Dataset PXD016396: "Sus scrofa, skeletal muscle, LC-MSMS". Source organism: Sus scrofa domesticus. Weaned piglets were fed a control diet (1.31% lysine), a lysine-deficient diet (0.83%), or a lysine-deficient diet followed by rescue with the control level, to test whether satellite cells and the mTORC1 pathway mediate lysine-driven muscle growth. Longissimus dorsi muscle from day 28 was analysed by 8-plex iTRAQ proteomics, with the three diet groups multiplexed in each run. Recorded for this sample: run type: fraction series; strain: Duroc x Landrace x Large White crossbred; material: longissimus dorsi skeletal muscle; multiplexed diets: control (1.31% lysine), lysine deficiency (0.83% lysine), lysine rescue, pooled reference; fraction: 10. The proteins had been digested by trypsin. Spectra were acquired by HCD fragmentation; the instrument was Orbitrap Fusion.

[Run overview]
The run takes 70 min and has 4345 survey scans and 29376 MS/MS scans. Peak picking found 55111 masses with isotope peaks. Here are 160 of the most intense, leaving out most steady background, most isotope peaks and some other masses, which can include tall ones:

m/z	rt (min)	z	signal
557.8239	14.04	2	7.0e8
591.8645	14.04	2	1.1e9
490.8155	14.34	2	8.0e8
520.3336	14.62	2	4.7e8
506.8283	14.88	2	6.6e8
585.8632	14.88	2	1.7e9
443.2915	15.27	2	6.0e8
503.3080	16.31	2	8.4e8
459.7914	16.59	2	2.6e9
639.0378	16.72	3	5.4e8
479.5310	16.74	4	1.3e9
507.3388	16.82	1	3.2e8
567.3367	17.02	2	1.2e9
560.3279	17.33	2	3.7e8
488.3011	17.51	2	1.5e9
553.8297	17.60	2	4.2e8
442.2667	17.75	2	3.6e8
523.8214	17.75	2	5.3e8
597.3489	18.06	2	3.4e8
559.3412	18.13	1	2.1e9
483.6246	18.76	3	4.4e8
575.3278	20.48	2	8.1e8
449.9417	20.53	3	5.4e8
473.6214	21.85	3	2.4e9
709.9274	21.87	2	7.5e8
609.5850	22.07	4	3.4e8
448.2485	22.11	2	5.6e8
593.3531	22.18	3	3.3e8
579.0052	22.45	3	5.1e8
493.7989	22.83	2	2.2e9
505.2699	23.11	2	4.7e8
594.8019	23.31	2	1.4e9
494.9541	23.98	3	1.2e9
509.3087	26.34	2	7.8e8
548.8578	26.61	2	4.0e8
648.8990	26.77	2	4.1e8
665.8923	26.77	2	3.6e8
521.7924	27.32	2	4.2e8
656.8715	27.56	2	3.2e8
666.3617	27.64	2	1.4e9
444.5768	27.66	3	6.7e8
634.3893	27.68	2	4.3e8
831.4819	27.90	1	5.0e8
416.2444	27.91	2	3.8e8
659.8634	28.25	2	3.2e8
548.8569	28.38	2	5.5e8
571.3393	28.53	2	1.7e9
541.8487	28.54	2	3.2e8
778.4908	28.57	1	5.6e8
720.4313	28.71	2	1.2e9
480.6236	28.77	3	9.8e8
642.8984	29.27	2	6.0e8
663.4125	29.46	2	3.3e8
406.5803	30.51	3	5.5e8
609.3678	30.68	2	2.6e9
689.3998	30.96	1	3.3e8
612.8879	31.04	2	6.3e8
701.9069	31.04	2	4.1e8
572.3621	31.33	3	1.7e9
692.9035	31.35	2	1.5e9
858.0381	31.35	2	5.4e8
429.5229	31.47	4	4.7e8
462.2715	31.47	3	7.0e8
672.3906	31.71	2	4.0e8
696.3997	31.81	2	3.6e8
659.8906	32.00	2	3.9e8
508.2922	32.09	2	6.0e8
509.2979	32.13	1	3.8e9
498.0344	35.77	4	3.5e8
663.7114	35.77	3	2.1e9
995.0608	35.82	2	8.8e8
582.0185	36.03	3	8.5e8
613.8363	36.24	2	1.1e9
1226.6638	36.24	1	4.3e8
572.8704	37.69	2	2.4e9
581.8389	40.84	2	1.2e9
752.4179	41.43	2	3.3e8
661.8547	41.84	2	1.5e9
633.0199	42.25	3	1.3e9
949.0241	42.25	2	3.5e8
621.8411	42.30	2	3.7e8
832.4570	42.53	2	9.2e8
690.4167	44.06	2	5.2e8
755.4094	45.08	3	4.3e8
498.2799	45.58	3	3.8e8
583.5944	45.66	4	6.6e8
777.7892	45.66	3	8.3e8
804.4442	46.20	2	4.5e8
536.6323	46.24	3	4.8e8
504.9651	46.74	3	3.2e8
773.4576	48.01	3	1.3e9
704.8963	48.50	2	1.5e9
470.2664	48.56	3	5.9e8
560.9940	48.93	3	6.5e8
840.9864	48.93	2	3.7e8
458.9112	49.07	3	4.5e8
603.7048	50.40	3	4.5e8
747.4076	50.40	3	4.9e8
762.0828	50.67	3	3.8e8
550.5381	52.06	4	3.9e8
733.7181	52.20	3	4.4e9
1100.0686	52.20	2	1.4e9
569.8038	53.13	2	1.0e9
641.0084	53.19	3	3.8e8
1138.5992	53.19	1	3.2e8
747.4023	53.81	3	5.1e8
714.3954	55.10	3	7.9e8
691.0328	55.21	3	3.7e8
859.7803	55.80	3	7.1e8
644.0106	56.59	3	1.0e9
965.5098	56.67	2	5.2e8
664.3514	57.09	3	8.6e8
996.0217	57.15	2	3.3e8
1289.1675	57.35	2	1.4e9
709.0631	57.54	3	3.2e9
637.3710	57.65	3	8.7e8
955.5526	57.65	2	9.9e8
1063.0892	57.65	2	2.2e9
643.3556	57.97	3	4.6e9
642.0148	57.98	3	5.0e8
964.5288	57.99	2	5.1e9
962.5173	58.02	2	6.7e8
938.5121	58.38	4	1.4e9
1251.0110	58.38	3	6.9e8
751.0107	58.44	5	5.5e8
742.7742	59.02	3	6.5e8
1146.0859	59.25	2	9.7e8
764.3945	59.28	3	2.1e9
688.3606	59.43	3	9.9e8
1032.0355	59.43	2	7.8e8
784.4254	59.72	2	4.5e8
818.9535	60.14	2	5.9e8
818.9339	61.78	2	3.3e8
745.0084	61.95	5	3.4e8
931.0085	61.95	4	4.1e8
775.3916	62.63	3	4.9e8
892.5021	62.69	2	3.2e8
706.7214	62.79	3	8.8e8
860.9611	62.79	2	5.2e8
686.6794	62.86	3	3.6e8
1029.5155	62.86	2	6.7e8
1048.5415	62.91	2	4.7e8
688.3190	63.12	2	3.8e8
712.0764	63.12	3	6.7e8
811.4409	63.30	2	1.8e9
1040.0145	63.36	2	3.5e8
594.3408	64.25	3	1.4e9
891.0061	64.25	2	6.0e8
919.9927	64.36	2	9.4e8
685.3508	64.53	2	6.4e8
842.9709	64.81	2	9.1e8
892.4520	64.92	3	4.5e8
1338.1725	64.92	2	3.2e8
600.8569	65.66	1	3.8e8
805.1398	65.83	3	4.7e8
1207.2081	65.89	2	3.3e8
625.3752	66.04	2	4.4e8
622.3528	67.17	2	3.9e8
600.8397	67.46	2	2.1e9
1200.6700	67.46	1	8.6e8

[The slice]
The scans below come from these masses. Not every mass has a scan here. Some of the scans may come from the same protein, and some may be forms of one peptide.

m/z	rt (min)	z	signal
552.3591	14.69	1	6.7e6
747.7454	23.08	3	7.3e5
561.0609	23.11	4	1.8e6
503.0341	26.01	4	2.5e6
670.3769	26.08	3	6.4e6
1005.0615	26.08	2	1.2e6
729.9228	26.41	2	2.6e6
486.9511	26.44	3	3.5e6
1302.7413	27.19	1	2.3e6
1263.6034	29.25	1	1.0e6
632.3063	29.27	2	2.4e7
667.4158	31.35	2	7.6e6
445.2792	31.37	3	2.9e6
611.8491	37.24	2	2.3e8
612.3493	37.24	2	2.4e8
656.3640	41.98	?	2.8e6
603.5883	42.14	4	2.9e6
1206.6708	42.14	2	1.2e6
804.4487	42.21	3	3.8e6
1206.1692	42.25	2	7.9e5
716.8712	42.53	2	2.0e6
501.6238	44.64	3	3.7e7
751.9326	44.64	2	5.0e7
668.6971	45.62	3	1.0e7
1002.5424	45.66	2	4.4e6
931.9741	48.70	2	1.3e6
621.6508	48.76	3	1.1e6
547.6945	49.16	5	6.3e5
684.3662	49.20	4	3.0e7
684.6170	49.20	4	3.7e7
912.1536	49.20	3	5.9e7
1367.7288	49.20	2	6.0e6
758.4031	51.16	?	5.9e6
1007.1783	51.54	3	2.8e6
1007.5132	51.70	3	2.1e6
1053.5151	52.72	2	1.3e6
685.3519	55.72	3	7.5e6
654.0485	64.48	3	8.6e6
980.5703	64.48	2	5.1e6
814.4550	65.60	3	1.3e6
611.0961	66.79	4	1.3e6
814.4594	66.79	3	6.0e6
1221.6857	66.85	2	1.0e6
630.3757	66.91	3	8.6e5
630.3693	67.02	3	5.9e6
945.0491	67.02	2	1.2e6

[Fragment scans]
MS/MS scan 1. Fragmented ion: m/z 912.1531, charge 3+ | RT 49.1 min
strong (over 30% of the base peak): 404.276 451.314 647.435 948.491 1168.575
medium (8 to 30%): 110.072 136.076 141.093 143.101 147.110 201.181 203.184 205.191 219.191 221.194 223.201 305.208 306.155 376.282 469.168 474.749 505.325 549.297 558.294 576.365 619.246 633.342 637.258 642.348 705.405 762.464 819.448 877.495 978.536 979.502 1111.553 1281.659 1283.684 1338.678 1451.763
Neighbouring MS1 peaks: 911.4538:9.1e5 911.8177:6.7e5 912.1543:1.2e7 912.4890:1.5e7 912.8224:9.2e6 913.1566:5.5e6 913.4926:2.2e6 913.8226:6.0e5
Possible sequences:
* [iTRAQ8plex]-VTAENEYGIGLPAHTDDPVK[iTRAQ8plex] (almost certain, 99%)
Protein: Titin (A0A480SN35)
Marked peaks: 110.072 (imm(H)), 136.076 (imm(Y)), 306.155 (internal-PAH), 376.282 (a1), 404.276 (b1), 451.314 (y1), 469.168 (internal-HTDD), 505.325 (b2), 549.297 (y7-H2O²⁺), 576.365 (b3), 633.342 (y9-H2O²⁺), 637.258 (internal-PAHTDD), 642.348 (y9²⁺), 647.435 (y3), 705.405 (b4), 762.464 (y4), 819.448 (b5), 877.495 (y5), 948.491 (b6), 978.536 (y6), 1111.553 (b7), 1168.575 (b8), 1281.659 (b9), 1283.684 (y9), 1338.678 (b10), 1451.763 (b11)

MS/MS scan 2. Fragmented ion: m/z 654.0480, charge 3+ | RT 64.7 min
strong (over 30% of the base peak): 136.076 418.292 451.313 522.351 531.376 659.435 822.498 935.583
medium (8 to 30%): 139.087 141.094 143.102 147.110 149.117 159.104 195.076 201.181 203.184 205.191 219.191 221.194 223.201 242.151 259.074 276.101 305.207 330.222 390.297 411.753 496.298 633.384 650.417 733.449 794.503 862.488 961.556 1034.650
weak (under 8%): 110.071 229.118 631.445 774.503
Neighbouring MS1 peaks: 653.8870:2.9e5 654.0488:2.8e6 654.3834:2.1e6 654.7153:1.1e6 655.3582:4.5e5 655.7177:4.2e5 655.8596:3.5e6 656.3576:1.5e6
Possible sequences:
* [iTRAQ8plex]-IIQYIVEM[Oxidation]QAK[iTRAQ8plex] (almost certain, 99%)
Protein: Titin (A0A480SN35)
Marked peaks: 136.076 (imm(Y)), 229.118 (internal-VE), 276.101 (internal-M[Oxidation]Q), 390.297 (a1), 418.292 (b1), 451.313 (y1), 522.351 (y2), 531.376 (b2), 631.445 (a3), 633.384 (y3-NH3), 650.417 (y3), 659.435 (b3), 733.449 (y4-CH4SO), 794.503 (a4), 822.498 (b4), 862.488 (y5-CH4SO), 935.583 (b5), 961.556 (y6-CH4SO), 1034.650 (b6)

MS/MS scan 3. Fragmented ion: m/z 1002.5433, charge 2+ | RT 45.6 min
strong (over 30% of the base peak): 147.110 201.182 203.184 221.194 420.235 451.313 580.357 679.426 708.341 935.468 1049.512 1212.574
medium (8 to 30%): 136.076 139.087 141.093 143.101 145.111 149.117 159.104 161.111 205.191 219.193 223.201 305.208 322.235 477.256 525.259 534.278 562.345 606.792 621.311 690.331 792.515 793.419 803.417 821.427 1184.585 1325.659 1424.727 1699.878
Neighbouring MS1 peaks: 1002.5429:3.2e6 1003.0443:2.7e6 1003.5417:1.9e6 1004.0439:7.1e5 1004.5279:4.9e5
Possible sequences:
* [iTRAQ8plex]-DGGSSINNYIVEK[iTRAQ8plex] (almost certain, 99%)
Protein: Titin (A0A480SN35)
Marked peaks: 136.076 (imm(Y)), 420.235 (b1), 451.313 (y1), 477.256 (b2), 534.278 (b3), 562.345 (y2-H2O), 580.357 (y2), 621.311 (b4), 679.426 (y3), 690.331 (b5-H2O), 708.341 (b5), 792.515 (y4), 803.417 (b6-H2O), 821.427 (b6), 935.468 (b7), 1049.512 (b8), 1184.585 (a9), 1212.574 (b9), 1325.659 (b10), 1424.727 (b11)

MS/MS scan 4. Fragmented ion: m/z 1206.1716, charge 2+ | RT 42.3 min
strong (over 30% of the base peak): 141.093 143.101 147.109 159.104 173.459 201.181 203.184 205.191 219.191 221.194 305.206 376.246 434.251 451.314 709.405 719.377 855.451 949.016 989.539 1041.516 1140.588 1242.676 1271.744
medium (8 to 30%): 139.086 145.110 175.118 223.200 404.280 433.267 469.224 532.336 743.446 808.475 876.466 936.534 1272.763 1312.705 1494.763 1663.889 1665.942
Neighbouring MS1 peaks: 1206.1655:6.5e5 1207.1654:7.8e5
Possible sequences:
* [iTRAQ8plex]-AGVGEHADVPGPVIVEEK[iTRAQ8plex] (almost certain, 99%)
Protein: Titin (A0A480SN35)
Marked peaks: 376.246 (b1), 433.267 (b2), 451.314 (y1), 532.336 (b3), 709.405 (y3), 808.475 (y4), 855.451 (b6), 1041.516 (b8), 1140.588 (b9), 1271.744 (y9)

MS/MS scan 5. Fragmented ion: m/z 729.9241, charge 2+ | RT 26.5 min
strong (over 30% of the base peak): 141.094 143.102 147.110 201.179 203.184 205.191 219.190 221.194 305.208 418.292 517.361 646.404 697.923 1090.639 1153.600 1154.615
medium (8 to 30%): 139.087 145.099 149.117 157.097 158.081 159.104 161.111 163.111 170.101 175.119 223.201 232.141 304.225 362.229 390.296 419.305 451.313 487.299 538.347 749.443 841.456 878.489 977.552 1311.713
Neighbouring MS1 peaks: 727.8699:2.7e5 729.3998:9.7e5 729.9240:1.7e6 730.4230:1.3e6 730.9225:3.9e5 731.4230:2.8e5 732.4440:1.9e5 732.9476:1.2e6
Possible sequences:
* [iTRAQ8plex]-IVEM[Oxidation]QSK[iTRAQ8plex] (almost certain, 98%)
Protein: Titin (A0A480SN35)
Marked peaks: 305.208 (intact tag), 390.296 (a1), 418.292 (b1), 451.313 (y1), 517.361 (b2), 538.347 (y2), 646.404 (b3), 697.923 (p-CH4SO²⁺), 749.443 (y4-CH4SO), 977.552 (y6-CH4SO)

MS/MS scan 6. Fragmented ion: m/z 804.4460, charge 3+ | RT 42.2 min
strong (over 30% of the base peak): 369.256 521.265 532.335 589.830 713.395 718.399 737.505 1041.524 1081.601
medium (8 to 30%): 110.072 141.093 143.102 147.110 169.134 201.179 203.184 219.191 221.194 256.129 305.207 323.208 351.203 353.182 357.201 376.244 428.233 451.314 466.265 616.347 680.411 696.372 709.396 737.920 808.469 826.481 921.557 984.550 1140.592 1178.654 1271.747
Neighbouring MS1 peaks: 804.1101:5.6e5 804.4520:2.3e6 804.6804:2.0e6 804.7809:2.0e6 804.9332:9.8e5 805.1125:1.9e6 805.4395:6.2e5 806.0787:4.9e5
The same neutral mass as scan 4, in a different charge state and at about the same time. The peaks in common include that scan's b1, b3, b8, b9, y1, y3, y4 and y9.
Possible sequences:
* [iTRAQ8plex]-AGVGEHADVPGPVIVEEK[iTRAQ8plex] (almost certain, 99%)
Protein: Titin (A0A480SN35)
Marked peaks: 110.072 (imm(H)), 351.203 (internal-VPGP), 376.244 (b1), 428.233 (b6²⁺), 451.314 (y1), 521.265 (b8²⁺), 532.335 (b3), 696.372 (b12²⁺), 709.396 (y3), 718.399 (b5), 808.469 (y4), 921.557 (y5), 1041.524 (b8), 1140.592 (b9), 1271.747 (y9)

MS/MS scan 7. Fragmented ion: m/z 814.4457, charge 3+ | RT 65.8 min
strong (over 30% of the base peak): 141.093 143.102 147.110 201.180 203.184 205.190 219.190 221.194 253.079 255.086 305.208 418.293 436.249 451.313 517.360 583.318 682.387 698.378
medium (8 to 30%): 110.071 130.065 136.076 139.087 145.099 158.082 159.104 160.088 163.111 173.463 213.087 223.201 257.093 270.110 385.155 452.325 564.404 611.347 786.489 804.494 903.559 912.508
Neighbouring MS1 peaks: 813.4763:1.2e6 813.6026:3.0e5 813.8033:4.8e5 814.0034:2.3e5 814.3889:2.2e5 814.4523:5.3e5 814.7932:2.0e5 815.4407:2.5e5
Possible sequences:
* [iTRAQ8plex]-LVWTVVDANVQTLSC[Carbamidomethyl]K[iTRAQ8plex] (highly likely, 90%)
Protein: Titin (A0A480SN35)
Marked peaks: 418.293 (b1), 451.313 (y1), 517.360 (b2), 611.347 (y2), 698.378 (y3), 786.489 (b4-H2O), 804.494 (b4), 903.559 (b5), 912.508 (y5)

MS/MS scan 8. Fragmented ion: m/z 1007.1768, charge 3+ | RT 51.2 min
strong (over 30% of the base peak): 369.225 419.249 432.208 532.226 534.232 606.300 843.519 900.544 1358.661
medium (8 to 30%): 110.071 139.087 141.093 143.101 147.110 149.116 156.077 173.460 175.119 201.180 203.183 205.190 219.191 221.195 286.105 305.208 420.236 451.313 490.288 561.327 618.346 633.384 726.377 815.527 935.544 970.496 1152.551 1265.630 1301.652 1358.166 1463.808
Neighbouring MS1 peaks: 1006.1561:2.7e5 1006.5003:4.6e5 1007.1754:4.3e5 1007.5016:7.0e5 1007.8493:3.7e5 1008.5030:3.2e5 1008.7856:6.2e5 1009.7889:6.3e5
Possible sequences:
* [iTRAQ8plex]-NAAGVFSEPSESTGAITVRDEVEPPR (highly likely, 90%)
Protein: Titin (A0A480SN35)
Marked peaks: 175.119 (y1), 369.225 (y3), 419.249 (b1), 490.288 (b2), 561.327 (b3), 618.346 (b4), 726.377 (y6), 970.496 (y18²⁺), 1265.630 (y24²⁺)

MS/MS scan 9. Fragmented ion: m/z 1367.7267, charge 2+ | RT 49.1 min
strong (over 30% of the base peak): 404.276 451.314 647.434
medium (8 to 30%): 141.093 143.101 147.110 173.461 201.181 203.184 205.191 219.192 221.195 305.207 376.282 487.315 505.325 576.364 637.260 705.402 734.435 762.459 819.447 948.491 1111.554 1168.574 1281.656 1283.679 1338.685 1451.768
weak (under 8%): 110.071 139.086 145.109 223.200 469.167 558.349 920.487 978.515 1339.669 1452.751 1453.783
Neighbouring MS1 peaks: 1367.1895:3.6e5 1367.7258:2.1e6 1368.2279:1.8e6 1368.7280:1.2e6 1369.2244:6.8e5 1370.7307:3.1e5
The same neutral mass as scan 1, in a different charge state and at about the same time. The peaks in common include that scan's b8, b9, b10, b11, y1, y3, y4 and y9.
Possible sequences:
* [iTRAQ8plex]-VTAENEYGIGLPAHTDDPVK[iTRAQ8plex] (almost certain, 99%)
Protein: Titin (A0A480SN35)
Marked peaks: 110.071 (imm(H)), 376.282 (a1), 404.276 (b1), 451.314 (y1), 469.167 (internal-HTDD), 487.315 (b2-H2O), 505.325 (b2), 558.349 (b3-H2O), 576.364 (b3), 647.434 (y3), 705.402 (b4), 762.459 (y4), 819.447 (b5), 920.487 (b15-H2O²⁺), 948.491 (b6), 1111.554 (b7), 1168.574 (b8), 1281.656 (b9), 1283.679 (y9), 1338.685 (b10), 1451.768 (b11), 1453.783 (y11)

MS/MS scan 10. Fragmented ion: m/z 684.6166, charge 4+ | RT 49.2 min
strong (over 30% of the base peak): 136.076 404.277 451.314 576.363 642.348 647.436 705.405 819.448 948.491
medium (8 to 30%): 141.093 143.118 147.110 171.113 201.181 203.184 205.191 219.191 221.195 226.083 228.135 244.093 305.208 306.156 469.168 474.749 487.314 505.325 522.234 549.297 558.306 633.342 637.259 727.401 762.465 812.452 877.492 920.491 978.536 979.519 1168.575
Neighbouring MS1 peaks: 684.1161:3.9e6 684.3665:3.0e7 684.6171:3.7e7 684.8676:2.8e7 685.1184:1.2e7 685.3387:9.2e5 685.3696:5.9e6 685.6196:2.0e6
Possible sequences:
* [iTRAQ8plex]-VTAENEYGIGLPAHTDDPVK[iTRAQ8plex] at M+1 (almost certain, 99%)
Protein: Titin (A0A480SN35)
Marked peaks: 136.076 (imm(Y)), 143.118 (internal-GI-CO), 171.113 (internal-GI), 226.083 (internal-EN-H2O), 228.135 (internal-GIG), 244.093 (internal-EN), 306.156 (internal-PAH), 404.277 (b1), 451.314 (y1), 469.168 (internal-HTDD), 487.314 (b2-H2O), 505.325 (b2), 549.297 (y7-H2O²⁺), 558.306 (y7²⁺), 576.363 (b3), 633.342 (y9-H2O²⁺), 637.259 (internal-PAHTDD), 642.348 (y9²⁺), 647.436 (y3), 705.405 (b4), 727.401 (y11²⁺), 762.465 (y4), 812.452 (y13²⁺), 819.448 (b5), 877.492 (y5), 920.491 (a6), 948.491 (b6), 978.536 (y6), 1168.575 (b8)

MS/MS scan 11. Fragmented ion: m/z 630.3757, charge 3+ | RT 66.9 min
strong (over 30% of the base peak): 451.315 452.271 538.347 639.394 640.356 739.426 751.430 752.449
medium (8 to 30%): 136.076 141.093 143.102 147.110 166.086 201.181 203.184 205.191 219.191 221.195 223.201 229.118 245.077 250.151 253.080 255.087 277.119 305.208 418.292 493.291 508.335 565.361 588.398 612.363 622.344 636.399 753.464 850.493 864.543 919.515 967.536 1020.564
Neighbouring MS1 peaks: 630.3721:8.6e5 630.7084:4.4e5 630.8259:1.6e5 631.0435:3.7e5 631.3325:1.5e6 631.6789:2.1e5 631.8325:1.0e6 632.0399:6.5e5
Relative to scan 5, the neutral mass is about 430.27 Da heavier. Shared peaks include scan 5's b1, y1 and y2.
Possible sequences:
* [iTRAQ8plex]-ILGYIVEMQSK[iTRAQ8plex] (highly likely, 90%)
Protein: Titin (A0A480SN35)
Marked peaks: 136.076 (imm(Y)), 305.208 (intact tag), 418.292 (b1), 451.315 (y1), 538.347 (y2), 588.398 (b3), 864.543 (b5)

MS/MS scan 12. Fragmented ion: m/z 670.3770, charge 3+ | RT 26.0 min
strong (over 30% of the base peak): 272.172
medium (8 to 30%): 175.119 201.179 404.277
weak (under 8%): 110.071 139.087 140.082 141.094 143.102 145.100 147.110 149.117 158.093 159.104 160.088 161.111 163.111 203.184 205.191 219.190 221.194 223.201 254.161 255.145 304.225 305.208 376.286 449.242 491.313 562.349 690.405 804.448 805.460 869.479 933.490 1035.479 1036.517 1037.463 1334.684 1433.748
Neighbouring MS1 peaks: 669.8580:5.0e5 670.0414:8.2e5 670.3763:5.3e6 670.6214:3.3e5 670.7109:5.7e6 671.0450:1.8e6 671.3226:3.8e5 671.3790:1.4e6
Possible sequences:
* [iTRAQ8plex]-VSAQNEK[iTRAQ8plex]GISDPR (almost certain, 99%)
Protein: Titin (A0A480SN35)
Marked peaks: 158.093 (y1-NH3), 175.119 (y1), 254.161 (y2-H2O), 255.145 (y2-NH3), 272.172 (y2), 376.286 (a1), 404.277 (b1), 491.313 (b2), 562.349 (b3), 690.405 (b4), 804.448 (b5), 869.479 (b11²⁺), 933.490 (b6)

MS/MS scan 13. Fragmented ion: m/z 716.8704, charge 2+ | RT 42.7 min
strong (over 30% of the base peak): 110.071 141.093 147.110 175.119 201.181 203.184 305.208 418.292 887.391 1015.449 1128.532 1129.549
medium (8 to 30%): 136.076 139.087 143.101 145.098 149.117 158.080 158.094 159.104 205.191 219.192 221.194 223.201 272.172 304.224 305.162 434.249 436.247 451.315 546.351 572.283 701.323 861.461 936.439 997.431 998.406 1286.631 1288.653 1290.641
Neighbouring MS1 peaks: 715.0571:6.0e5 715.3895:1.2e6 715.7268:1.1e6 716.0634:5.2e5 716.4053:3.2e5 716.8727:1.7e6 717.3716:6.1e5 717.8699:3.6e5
Possible sequences:
* [iTRAQ8plex]-IQGEEYSFR (almost certain, 99%)
Protein: Titin (A0A480SN35)
Marked peaks: 136.076 (imm(Y)), 158.094 (y1-NH3), 175.119 (y1), 305.162 (y2-NH3), 418.292 (b1), 546.351 (b2), 572.283 (y4), 701.323 (y5), 861.461 (b5), 887.391 (y7), 997.431 (y8-H2O), 1015.449 (y8)

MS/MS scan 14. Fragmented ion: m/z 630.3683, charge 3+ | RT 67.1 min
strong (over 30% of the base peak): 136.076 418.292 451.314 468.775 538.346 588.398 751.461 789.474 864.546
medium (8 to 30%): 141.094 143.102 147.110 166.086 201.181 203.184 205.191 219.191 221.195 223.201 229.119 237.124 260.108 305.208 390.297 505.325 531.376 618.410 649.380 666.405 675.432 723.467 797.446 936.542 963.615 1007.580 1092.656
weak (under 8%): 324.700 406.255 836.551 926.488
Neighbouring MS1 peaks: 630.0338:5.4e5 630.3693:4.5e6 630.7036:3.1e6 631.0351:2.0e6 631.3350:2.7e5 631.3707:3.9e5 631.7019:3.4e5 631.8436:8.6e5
The same precursor as scan 11 and at about the same time. Shared peaks include scan 11's b1, b3, b5, y1 and y2.
Possible sequences:
* [iTRAQ8plex]-ILGYIVEMQSK[iTRAQ8plex] (almost certain, 99%)
Protein: Titin (A0A480SN35)
Marked peaks: 136.076 (imm(Y)), 229.119 (internal-VE), 324.700 (y3-H2O²⁺), 390.297 (a1), 418.292 (b1), 451.314 (y1), 531.376 (b2), 538.346 (y2), 588.398 (b3), 649.380 (y3-NH3), 666.405 (y3), 723.467 (a4), 751.461 (b4), 797.446 (y4), 836.551 (a5), 864.546 (b5), 926.488 (y5), 963.615 (b6), 1092.656 (b7)

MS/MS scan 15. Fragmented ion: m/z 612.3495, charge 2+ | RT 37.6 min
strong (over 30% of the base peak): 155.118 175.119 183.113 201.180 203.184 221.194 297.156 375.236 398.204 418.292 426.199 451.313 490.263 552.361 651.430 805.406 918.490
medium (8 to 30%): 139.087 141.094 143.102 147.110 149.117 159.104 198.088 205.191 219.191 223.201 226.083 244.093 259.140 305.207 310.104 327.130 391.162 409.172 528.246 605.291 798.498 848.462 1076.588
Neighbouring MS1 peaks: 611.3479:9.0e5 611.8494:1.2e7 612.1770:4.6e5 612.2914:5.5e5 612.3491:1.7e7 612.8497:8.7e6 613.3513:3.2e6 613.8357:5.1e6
Possible sequences:
* [iTRAQ8plex]-ITVDDVTR at M+1 (almost certain, 99%)
Protein: Titin (A0A480SN35)
Marked peaks: 175.119 (y1), 259.140 (y2-NH3), 375.236 (y3), 490.263 (y4), 605.291 (y5), 805.406 (y7), 848.462 (b5)

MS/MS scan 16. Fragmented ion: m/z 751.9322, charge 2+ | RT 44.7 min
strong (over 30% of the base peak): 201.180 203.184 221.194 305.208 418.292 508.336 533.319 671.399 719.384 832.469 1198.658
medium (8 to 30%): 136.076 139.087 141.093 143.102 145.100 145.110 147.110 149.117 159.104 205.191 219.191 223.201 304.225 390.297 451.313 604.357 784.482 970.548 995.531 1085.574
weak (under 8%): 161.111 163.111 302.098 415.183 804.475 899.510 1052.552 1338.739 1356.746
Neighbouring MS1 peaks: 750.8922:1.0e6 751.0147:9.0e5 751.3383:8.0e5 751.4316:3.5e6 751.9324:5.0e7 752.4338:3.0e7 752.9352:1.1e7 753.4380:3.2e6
Possible sequences:
* [iTRAQ8plex]-IDADIYGK[iTRAQ8plex] (almost certain, 99%)
Protein: Titin (A0A480SN35)
Marked peaks: 136.076 (imm(Y)), 302.098 (internal-DAD), 390.297 (a1), 415.183 (internal-DADI), 418.292 (b1), 451.313 (y1), 508.336 (y2), 533.319 (b2), 604.357 (b3), 671.399 (y3), 719.384 (b4), 784.482 (y4), 804.475 (a5), 832.469 (b5), 899.510 (y5), 970.548 (y6), 995.531 (b6), 1052.552 (b7), 1085.574 (y7)

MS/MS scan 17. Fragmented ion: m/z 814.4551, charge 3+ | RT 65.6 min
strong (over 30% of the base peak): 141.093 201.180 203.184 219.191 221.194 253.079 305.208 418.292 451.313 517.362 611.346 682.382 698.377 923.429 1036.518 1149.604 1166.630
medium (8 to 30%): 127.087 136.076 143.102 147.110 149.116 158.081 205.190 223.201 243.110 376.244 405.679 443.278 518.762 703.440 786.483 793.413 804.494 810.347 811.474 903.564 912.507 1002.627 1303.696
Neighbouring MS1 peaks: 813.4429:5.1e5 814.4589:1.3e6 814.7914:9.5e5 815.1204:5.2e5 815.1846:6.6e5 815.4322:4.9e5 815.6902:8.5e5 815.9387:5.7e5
The same precursor as scan 7 and at about the same time. The peaks in common include scan 7's b1, b2, b4, b5, y1, y2, y3 and y5.
Possible sequences:
* [iTRAQ8plex]-LVWTVVDANVQTLSC[Carbamidomethyl]K[iTRAQ8plex] (almost certain, 99%)
Protein: Titin (A0A480SN35)
Marked peaks: 418.292 (b1), 451.313 (y1), 517.362 (b2), 611.346 (y2), 698.377 (y3), 703.440 (b3), 786.483 (b4-H2O), 804.494 (b4), 811.474 (y4), 903.564 (b5), 912.507 (y5), 1002.627 (b6)

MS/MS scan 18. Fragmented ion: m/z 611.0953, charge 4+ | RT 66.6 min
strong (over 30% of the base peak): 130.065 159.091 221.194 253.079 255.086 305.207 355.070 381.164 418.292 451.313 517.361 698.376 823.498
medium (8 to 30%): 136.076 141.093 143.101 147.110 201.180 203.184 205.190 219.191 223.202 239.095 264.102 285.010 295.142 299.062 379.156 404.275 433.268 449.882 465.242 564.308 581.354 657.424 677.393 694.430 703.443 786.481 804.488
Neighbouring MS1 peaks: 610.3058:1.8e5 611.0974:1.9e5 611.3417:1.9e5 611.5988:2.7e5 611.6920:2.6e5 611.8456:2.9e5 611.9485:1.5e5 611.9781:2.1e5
The same neutral mass as scan 17, at another charge. The peaks in common include scan 17's b1, b2, b3, b4, y1 and y3.
Possible sequences:
* [iTRAQ8plex]-LVWTVVDANVQTLSC[Carbamidomethyl]K[iTRAQ8plex] (highly likely, 90%)
Protein: Titin (A0A480SN35)
Marked peaks: 159.091 (imm(W)), 305.207 (intact tag), 418.292 (b1), 451.313 (y1), 517.361 (b2), 698.376 (y3), 703.443 (b3), 786.481 (b4-H2O), 804.488 (b4)

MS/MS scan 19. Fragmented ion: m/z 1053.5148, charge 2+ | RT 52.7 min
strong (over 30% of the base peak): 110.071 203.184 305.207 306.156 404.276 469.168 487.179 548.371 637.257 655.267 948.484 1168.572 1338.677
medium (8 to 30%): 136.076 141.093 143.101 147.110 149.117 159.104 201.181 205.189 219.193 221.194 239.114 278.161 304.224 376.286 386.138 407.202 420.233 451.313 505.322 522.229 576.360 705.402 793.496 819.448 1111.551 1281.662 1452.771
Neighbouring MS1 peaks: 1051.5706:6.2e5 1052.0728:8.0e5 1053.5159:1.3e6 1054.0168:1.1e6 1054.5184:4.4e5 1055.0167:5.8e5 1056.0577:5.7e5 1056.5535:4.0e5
Compared with scan 1, the neutral mass is about 628.42 Da lighter. Recurring here: scan 1's b3, b4, b5, b6, b7, b8, b9 and b10. Moved by the same mass: that scan's y9 to 655.267 (y6 here).
Possible sequences:
* [iTRAQ8plex]-VTAENEYGIGLPAHTDD (almost certain, 99%)
Protein: Titin (A0A480SN35)
Marked peaks: 110.071 (imm(H)), 136.076 (imm(Y)), 239.114 (internal-HT), 306.156 (internal-PAH), 376.286 (a1), 404.276 (b1), 407.202 (internal-PAHT), 469.168 (y4-H2O), 487.179 (y4), 505.322 (b2), 522.229 (internal-PAHTD), 548.371 (a3), 576.360 (b3), 637.257 (y6-H2O), 655.267 (y6), 705.402 (b4), 819.448 (b5), 948.484 (b6), 1111.551 (b7), 1168.572 (b8), 1281.662 (b9), 1338.677 (b10)

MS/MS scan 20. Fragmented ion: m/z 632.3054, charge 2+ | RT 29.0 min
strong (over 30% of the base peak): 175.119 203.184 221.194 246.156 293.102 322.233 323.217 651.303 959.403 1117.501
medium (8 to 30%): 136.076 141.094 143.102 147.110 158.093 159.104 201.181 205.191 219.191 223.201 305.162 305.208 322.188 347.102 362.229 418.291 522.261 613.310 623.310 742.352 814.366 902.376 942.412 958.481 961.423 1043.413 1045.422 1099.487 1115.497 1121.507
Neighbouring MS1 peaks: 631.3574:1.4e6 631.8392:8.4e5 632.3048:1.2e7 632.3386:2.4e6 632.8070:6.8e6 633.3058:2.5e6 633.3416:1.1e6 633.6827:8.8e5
Possible sequences:
* [iTRAQ8plex]-GC[Carbamidomethyl]EYQFR (almost certain, 99%)
Protein: Titin (A0A480SN35)
Marked peaks: 136.076 (imm(Y)), 158.093 (y1-NH3), 175.119 (y1), 305.162 (y2-NH3), 305.208 (intact tag), 322.188 (y2), 362.229 (b1), 522.261 (b2), 613.310 (y4), 623.310 (p-H2O²⁺), 651.303 (b3), 742.352 (y5), 814.366 (b4), 902.376 (y6), 942.412 (b5)

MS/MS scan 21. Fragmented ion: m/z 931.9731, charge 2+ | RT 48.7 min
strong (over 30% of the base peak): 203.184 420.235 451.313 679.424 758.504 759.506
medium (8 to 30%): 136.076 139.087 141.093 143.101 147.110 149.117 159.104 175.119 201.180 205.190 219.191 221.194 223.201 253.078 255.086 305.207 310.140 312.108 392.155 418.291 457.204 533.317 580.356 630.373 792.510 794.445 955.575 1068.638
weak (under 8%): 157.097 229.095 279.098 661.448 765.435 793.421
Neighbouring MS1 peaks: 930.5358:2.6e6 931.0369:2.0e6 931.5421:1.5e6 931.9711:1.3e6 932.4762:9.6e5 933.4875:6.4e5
Compared with scan 3, the neutral mass is about 141.14 Da lighter. Recurring here: scan 3's y1, y2, y3 and y4. Moved by the same mass: scan 3's b1 to 279.098 (b2 here).
Possible sequences:
* YDGGSSINNYIVEK[iTRAQ8plex] (highly likely, 90%)
Protein: Titin (A0A480SN35)
Marked peaks: 136.076 (imm(Y)), 279.098 (b2), 392.155 (internal-NNY), 451.313 (y1), 580.356 (y2), 679.424 (y3), 792.510 (y4), 955.575 (y5)

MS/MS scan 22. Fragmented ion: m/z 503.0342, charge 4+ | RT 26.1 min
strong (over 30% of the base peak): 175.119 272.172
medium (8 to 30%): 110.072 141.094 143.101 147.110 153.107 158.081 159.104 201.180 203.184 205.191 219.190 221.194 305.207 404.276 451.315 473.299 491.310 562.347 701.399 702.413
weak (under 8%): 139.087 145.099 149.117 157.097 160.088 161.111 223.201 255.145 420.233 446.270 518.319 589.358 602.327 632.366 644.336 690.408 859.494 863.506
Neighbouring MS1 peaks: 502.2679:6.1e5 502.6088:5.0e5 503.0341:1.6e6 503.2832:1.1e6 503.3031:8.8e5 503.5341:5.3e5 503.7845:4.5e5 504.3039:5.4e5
The same neutral mass as scan 12, in a different charge state and at about the same time. Recurring here: scan 12's b1, b2, b3, b4, y1 and y2.
Possible sequences:
* [iTRAQ8plex]-VSAQNEK[iTRAQ8plex]GISDPR (almost certain, 99%)
Protein: Titin (A0A480SN35)
Marked peaks: 175.119 (y1), 255.145 (y2-NH3), 272.172 (y2), 404.276 (b1), 473.299 (b2-H2O), 491.310 (b2), 562.347 (b3), 644.336 (y6), 690.408 (b4)

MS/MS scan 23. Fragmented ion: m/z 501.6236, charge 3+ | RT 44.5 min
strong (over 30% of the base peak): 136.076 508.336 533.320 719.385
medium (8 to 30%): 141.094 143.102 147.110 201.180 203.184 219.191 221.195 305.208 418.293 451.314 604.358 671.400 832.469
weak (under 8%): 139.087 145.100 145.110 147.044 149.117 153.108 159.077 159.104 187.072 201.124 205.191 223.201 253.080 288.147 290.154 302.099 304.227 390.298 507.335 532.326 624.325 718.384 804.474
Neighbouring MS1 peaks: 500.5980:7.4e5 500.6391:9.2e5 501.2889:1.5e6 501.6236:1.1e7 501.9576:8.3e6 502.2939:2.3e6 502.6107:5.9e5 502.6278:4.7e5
The same neutral mass as scan 16, at another charge and at about the same time. Recurring here: scan 16's b1, b2, b3, b4, b5, y1, y2 and y3.
Possible sequences:
* [iTRAQ8plex]-IDADIYGK[iTRAQ8plex] (almost certain, 99%)
Protein: Titin (A0A480SN35)
Marked peaks: 136.076 (imm(Y)), 159.077 (internal-DA-CO), 187.072 (internal-DA), 302.099 (internal-DAD), 390.298 (a1), 418.293 (b1), 451.314 (y1), 508.336 (y2), 533.320 (b2), 604.358 (b3), 671.400 (y3), 719.385 (b4), 804.474 (a5), 832.469 (b5)

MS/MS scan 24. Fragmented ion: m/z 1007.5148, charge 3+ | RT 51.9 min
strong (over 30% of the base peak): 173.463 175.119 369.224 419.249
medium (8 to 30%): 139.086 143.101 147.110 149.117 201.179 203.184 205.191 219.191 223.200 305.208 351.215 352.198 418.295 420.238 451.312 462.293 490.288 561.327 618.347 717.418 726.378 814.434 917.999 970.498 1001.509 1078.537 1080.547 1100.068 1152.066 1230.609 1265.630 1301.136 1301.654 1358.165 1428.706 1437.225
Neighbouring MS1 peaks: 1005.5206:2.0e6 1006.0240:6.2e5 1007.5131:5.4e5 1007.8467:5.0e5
Possible sequences:
* [iTRAQ8plex]-NAAGVFSEPSESTGAITVRDEVEPPR at M+1 (highly likely, 90%)
Protein: Titin (A0A480SN35)
Marked peaks: 175.119 (y1), 351.215 (y3-H2O), 352.198 (y3-NH3), 369.224 (y3), 419.249 (b1), 462.293 (a2), 490.288 (b2), 561.327 (b3), 618.347 (b4), 717.418 (b5), 726.378 (y6), 970.498 (y18²⁺), 1001.509 (p-NH3³⁺), 1078.537 (y20²⁺), 1080.547 (b8), 1152.066 (y21²⁺), 1265.630 (y24²⁺), 1301.136 (y25²⁺)

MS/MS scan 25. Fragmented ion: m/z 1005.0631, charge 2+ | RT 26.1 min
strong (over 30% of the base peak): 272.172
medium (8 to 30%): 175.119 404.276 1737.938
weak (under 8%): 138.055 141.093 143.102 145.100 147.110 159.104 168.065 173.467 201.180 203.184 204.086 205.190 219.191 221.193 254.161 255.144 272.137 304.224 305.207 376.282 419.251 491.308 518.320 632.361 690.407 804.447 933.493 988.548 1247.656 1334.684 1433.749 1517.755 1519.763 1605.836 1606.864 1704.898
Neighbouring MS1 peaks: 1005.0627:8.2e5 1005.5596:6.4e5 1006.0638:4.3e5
Same neutral mass as scan 12, in a different charge state and at about the same time. Recurring here: that scan's b1, b2, b4, b5, b6, y1 and y2.
Possible sequences:
* [iTRAQ8plex]-VSAQNEK[iTRAQ8plex]GISDPR (almost certain, 99%)
Protein: Titin (A0A480SN35)
Marked peaks: 175.119 (y1), 254.161 (y2-H2O), 255.144 (y2-NH3), 272.172 (y2), 376.282 (a1), 404.276 (b1), 491.308 (b2), 690.407 (b4), 804.447 (b5), 933.493 (b6), 1605.836 (y12), 1737.938 (b11)

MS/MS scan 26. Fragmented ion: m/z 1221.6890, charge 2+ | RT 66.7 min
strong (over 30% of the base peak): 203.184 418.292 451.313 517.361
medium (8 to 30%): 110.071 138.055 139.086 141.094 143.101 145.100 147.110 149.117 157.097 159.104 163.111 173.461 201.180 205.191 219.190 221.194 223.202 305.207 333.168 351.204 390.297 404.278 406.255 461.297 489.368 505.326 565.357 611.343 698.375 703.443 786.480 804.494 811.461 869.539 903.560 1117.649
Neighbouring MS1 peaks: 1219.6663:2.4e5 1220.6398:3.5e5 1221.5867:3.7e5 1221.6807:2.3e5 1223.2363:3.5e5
Possible sequences:
* [iTRAQ8plex]-LVWTVVDANVQTLSC[Carbamidomethyl]K[iTRAQ8plex] at M+1 (almost certain, 98%)
Protein: Titin (A0A480SN35)
Marked peaks: 390.297 (a1), 418.292 (b1), 451.313 (y1), 489.368 (a2), 517.361 (b2), 611.343 (y2), 698.375 (y3), 703.443 (b3), 786.480 (b4-H2O), 804.494 (b4), 811.461 (y4), 903.560 (b5), 1117.649 (b7)

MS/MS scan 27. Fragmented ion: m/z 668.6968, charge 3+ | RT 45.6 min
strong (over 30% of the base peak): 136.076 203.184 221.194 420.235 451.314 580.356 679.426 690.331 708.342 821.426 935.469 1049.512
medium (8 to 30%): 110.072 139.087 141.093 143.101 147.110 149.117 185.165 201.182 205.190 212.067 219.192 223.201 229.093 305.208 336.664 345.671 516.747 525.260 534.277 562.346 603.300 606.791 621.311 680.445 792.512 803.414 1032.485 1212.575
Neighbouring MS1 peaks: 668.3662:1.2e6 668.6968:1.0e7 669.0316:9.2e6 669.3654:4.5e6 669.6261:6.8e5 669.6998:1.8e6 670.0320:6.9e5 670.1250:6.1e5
Same neutral mass as scan 3, in a different charge state and at about the same time. Shared peaks include scan 3's b6, b7, b8, b9, y1, y2, y3 and y4.
Possible sequences:
* [iTRAQ8plex]-DGGSSINNYIVEK[iTRAQ8plex] (almost certain, 99%)
Protein: Titin (A0A480SN35)
Marked peaks: 136.076 (imm(Y)), 229.093 (internal-NN), 420.235 (b1), 451.314 (y1), 534.277 (b3), 562.346 (y2-H2O), 580.356 (y2), 603.300 (b4-H2O), 621.311 (b4), 679.426 (y3), 690.331 (b5-H2O), 708.342 (b5), 792.512 (y4), 803.414 (b6-H2O), 821.426 (b6), 935.469 (b7), 1032.485 (b8-NH3), 1049.512 (b8), 1212.575 (b9)

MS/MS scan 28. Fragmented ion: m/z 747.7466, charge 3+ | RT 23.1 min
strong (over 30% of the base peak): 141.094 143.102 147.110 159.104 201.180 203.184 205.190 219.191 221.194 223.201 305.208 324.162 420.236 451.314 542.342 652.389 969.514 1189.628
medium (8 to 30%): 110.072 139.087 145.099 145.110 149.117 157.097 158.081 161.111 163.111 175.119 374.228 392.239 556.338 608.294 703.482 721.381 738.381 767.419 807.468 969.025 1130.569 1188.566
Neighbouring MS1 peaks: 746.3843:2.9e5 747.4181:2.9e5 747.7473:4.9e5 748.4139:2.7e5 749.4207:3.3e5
Possible sequences:
* [iTRAQ8plex]-SWTK[iTRAQ8plex]PEHDGGSK[iTRAQ8plex] (highly likely, 90%)
Protein: Titin (A0A480SN35)
Marked peaks: 110.072 (imm(H)), 392.239 (b1), 451.314 (y1), 556.338 (b4²⁺), 652.389 (y4), 767.419 (y5), 1130.569 (y8)

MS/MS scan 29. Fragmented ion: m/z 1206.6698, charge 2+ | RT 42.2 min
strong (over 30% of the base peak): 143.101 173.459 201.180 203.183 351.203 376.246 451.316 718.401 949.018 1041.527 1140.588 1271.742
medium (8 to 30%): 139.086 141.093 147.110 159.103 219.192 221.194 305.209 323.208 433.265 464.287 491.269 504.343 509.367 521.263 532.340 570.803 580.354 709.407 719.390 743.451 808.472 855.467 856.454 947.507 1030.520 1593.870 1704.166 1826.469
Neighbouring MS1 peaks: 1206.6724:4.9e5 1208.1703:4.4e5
Possible sequences:
* [iTRAQ8plex]-AGVGEHADVPGPVIVEEK[iTRAQ8plex] at M+1 (almost certain, 99%)
Protein: Titin (A0A480SN35)
Marked peaks: 305.209 (intact tag), 351.203 (internal-VPGP), 376.246 (b1), 433.265 (b2), 451.316 (y1), 464.287 (internal-PGPVI), 504.343 (a3), 532.340 (b3), 570.803 (b9²⁺), 580.354 (y2), 709.407 (y3), 718.401 (b5), 808.472 (y4), 855.467 (b6), 1041.527 (b8), 1140.588 (b9), 1271.742 (y9)

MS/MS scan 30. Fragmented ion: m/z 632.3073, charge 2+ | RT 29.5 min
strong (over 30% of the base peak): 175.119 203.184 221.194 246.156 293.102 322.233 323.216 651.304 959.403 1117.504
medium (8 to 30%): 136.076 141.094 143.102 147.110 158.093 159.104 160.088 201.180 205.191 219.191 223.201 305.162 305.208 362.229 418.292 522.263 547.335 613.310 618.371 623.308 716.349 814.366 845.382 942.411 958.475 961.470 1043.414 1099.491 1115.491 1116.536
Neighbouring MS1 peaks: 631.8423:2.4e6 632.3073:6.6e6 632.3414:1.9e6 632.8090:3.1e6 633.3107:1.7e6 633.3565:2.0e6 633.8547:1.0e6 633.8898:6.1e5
Same precursor as scan 20 and at about the same time. Shared peaks include that scan's b1, b2, b3, b4, b5, y1 and y4.
Possible sequences:
* [iTRAQ8plex]-GC[Carbamidomethyl]EYQFR (almost certain, 99%)
Protein: Titin (A0A480SN35)
Marked peaks: 136.076 (imm(Y)), 158.093 (y1-NH3), 175.119 (y1), 305.162 (y2-NH3), 362.229 (b1), 522.263 (b2), 613.310 (y4), 623.308 (p-H2O²⁺), 651.304 (b3), 814.366 (b4), 942.411 (b5)

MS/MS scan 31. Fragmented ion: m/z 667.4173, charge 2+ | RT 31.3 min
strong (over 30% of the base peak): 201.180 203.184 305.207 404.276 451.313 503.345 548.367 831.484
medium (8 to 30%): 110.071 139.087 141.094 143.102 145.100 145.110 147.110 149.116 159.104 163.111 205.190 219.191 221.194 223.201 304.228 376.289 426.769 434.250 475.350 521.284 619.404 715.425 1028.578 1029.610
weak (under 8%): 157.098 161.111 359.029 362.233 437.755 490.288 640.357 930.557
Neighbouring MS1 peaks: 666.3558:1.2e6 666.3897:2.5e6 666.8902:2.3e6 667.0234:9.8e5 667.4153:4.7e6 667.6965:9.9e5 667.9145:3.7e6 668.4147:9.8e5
Possible sequences:
* [iTRAQ8plex]-VVPDAPK[iTRAQ8plex] (almost certain, 98%)
Protein: Titin (A0A480SN35)
Marked peaks: 376.289 (a1), 404.276 (b1), 451.313 (y1), 475.350 (a2), 503.345 (b2), 548.367 (y2), 619.404 (y3), 715.425 (b4), 831.484 (y5), 930.557 (y6)

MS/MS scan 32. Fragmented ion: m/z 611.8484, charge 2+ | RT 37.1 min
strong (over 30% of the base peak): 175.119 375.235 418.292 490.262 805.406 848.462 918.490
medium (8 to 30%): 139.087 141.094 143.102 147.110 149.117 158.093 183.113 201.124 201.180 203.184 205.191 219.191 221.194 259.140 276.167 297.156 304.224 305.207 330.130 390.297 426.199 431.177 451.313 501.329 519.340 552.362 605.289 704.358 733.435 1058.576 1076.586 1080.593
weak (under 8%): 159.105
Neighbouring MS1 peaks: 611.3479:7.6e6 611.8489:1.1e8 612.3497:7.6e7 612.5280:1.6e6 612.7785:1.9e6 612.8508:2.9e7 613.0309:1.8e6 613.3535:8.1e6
Possible sequences:
* [iTRAQ8plex]-ITVDDVTR (almost certain, 99%)
Protein: Titin (A0A480SN35)
Marked peaks: 158.093 (y1-NH3), 175.119 (y1), 183.113 (internal-TV-H2O), 201.124 (internal-TV), 259.140 (y2-NH3), 276.167 (y2), 330.130 (internal-VDD), 375.235 (y3), 431.177 (internal-TVDD), 490.262 (y4), 501.329 (b2-H2O), 519.340 (b2), 605.289 (y5), 704.358 (y6), 733.435 (b4), 805.406 (y7), 848.462 (b5)

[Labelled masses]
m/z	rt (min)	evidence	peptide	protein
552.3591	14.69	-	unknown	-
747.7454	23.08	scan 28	[iTRAQ8plex]-SWTK[iTRAQ8plex]PEHDGGSK[iTRAQ8plex]	Titin (A0A480SN35)
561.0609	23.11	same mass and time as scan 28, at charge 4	[iTRAQ8plex]-SWTK[iTRAQ8plex]PEHDGGSK[iTRAQ8plex]	Titin (A0A480SN35)
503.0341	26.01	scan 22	[iTRAQ8plex]-VSAQNEK[iTRAQ8plex]GISDPR	Titin (A0A480SN35)
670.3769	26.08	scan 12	[iTRAQ8plex]-VSAQNEK[iTRAQ8plex]GISDPR	Titin (A0A480SN35)
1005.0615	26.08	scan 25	[iTRAQ8plex]-VSAQNEK[iTRAQ8plex]GISDPR	Titin (A0A480SN35)
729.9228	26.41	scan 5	[iTRAQ8plex]-IVEM[Oxidation]QSK[iTRAQ8plex]	Titin (A0A480SN35)
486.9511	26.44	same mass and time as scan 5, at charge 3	[iTRAQ8plex]-IVEM[Oxidation]QSK[iTRAQ8plex]	Titin (A0A480SN35)
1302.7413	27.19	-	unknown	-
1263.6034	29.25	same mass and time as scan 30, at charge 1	[iTRAQ8plex]-GC[Carbamidomethyl]EYQFR	Titin (A0A480SN35)
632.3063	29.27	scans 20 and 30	[iTRAQ8plex]-GC[Carbamidomethyl]EYQFR	Titin (A0A480SN35)
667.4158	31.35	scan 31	[iTRAQ8plex]-VVPDAPK[iTRAQ8plex]	Titin (A0A480SN35)
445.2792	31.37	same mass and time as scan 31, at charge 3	[iTRAQ8plex]-VVPDAPK[iTRAQ8plex]	Titin (A0A480SN35)
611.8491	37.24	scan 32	[iTRAQ8plex]-ITVDDVTR	Titin (A0A480SN35)
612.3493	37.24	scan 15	[iTRAQ8plex]-ITVDDVTR at M+1	Titin (A0A480SN35)
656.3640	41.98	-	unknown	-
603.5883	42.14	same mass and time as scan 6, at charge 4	[iTRAQ8plex]-AGVGEHADVPGPVIVEEK[iTRAQ8plex]	Titin (A0A480SN35)
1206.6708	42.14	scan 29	[iTRAQ8plex]-AGVGEHADVPGPVIVEEK[iTRAQ8plex] at M+1	Titin (A0A480SN35)
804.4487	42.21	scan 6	[iTRAQ8plex]-AGVGEHADVPGPVIVEEK[iTRAQ8plex]	Titin (A0A480SN35)
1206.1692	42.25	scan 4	[iTRAQ8plex]-AGVGEHADVPGPVIVEEK[iTRAQ8plex]	Titin (A0A480SN35)
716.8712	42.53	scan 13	[iTRAQ8plex]-IQGEEYSFR	Titin (A0A480SN35)
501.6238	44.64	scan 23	[iTRAQ8plex]-IDADIYGK[iTRAQ8plex]	Titin (A0A480SN35)
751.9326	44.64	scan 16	[iTRAQ8plex]-IDADIYGK[iTRAQ8plex]	Titin (A0A480SN35)
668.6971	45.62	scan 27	[iTRAQ8plex]-DGGSSINNYIVEK[iTRAQ8plex]	Titin (A0A480SN35)
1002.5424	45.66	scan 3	[iTRAQ8plex]-DGGSSINNYIVEK[iTRAQ8plex]	Titin (A0A480SN35)
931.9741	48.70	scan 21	YDGGSSINNYIVEK[iTRAQ8plex]	Titin (A0A480SN35)
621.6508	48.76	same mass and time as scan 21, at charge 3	YDGGSSINNYIVEK[iTRAQ8plex]	Titin (A0A480SN35)
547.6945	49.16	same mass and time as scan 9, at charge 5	[iTRAQ8plex]-VTAENEYGIGLPAHTDDPVK[iTRAQ8plex]	Titin (A0A480SN35)
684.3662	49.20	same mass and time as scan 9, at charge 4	[iTRAQ8plex]-VTAENEYGIGLPAHTDDPVK[iTRAQ8plex]	Titin (A0A480SN35)
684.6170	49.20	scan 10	[iTRAQ8plex]-VTAENEYGIGLPAHTDDPVK[iTRAQ8plex] at M+1	Titin (A0A480SN35)
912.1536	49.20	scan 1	[iTRAQ8plex]-VTAENEYGIGLPAHTDDPVK[iTRAQ8plex]	Titin (A0A480SN35)
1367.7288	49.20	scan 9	[iTRAQ8plex]-VTAENEYGIGLPAHTDDPVK[iTRAQ8plex]	Titin (A0A480SN35)
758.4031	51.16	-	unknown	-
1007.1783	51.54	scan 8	[iTRAQ8plex]-NAAGVFSEPSESTGAITVRDEVEPPR	Titin (A0A480SN35)
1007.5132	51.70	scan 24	[iTRAQ8plex]-NAAGVFSEPSESTGAITVRDEVEPPR at M+1	Titin (A0A480SN35)
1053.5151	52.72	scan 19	[iTRAQ8plex]-VTAENEYGIGLPAHTDD	Titin (A0A480SN35)
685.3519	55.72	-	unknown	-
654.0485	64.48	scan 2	[iTRAQ8plex]-IIQYIVEM[Oxidation]QAK[iTRAQ8plex]	Titin (A0A480SN35)
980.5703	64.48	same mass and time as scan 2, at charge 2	[iTRAQ8plex]-IIQYIVEM[Oxidation]QAK[iTRAQ8plex]	Titin (A0A480SN35)
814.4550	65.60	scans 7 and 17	[iTRAQ8plex]-LVWTVVDANVQTLSC[Carbamidomethyl]K[iTRAQ8plex]	Titin (A0A480SN35)
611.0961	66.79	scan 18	[iTRAQ8plex]-LVWTVVDANVQTLSC[Carbamidomethyl]K[iTRAQ8plex]	Titin (A0A480SN35)
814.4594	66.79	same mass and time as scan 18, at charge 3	[iTRAQ8plex]-LVWTVVDANVQTLSC[Carbamidomethyl]K[iTRAQ8plex]	Titin (A0A480SN35)
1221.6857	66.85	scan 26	[iTRAQ8plex]-LVWTVVDANVQTLSC[Carbamidomethyl]K[iTRAQ8plex] at M+1	Titin (A0A480SN35)
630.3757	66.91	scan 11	[iTRAQ8plex]-ILGYIVEMQSK[iTRAQ8plex]	Titin (A0A480SN35)
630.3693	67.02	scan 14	[iTRAQ8plex]-ILGYIVEMQSK[iTRAQ8plex]	Titin (A0A480SN35)
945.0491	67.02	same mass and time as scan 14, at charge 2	[iTRAQ8plex]-ILGYIVEMQSK[iTRAQ8plex]	Titin (A0A480SN35)

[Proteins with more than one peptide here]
- Scans 1, 2, 3, 4, 5, 6, 7, 8, 9, 10, 11, 12, 13, 14, 15, 16, 17, 18, 19, 20, 21, 22, 23, 24, 25, 26, 27, 28, 29, 30, 31 and 32: 17 peptides of Titin (A0A480SN35). These scans cover residues 16855-16865, 16887-16908, 17042-17055, 17083-17089, 17292-17317, 17338-17345, 17457-17472, 17510-17516, 17694-17711, 17882-17901, 17912-17919 and 17925-17947 of its 28113 residues.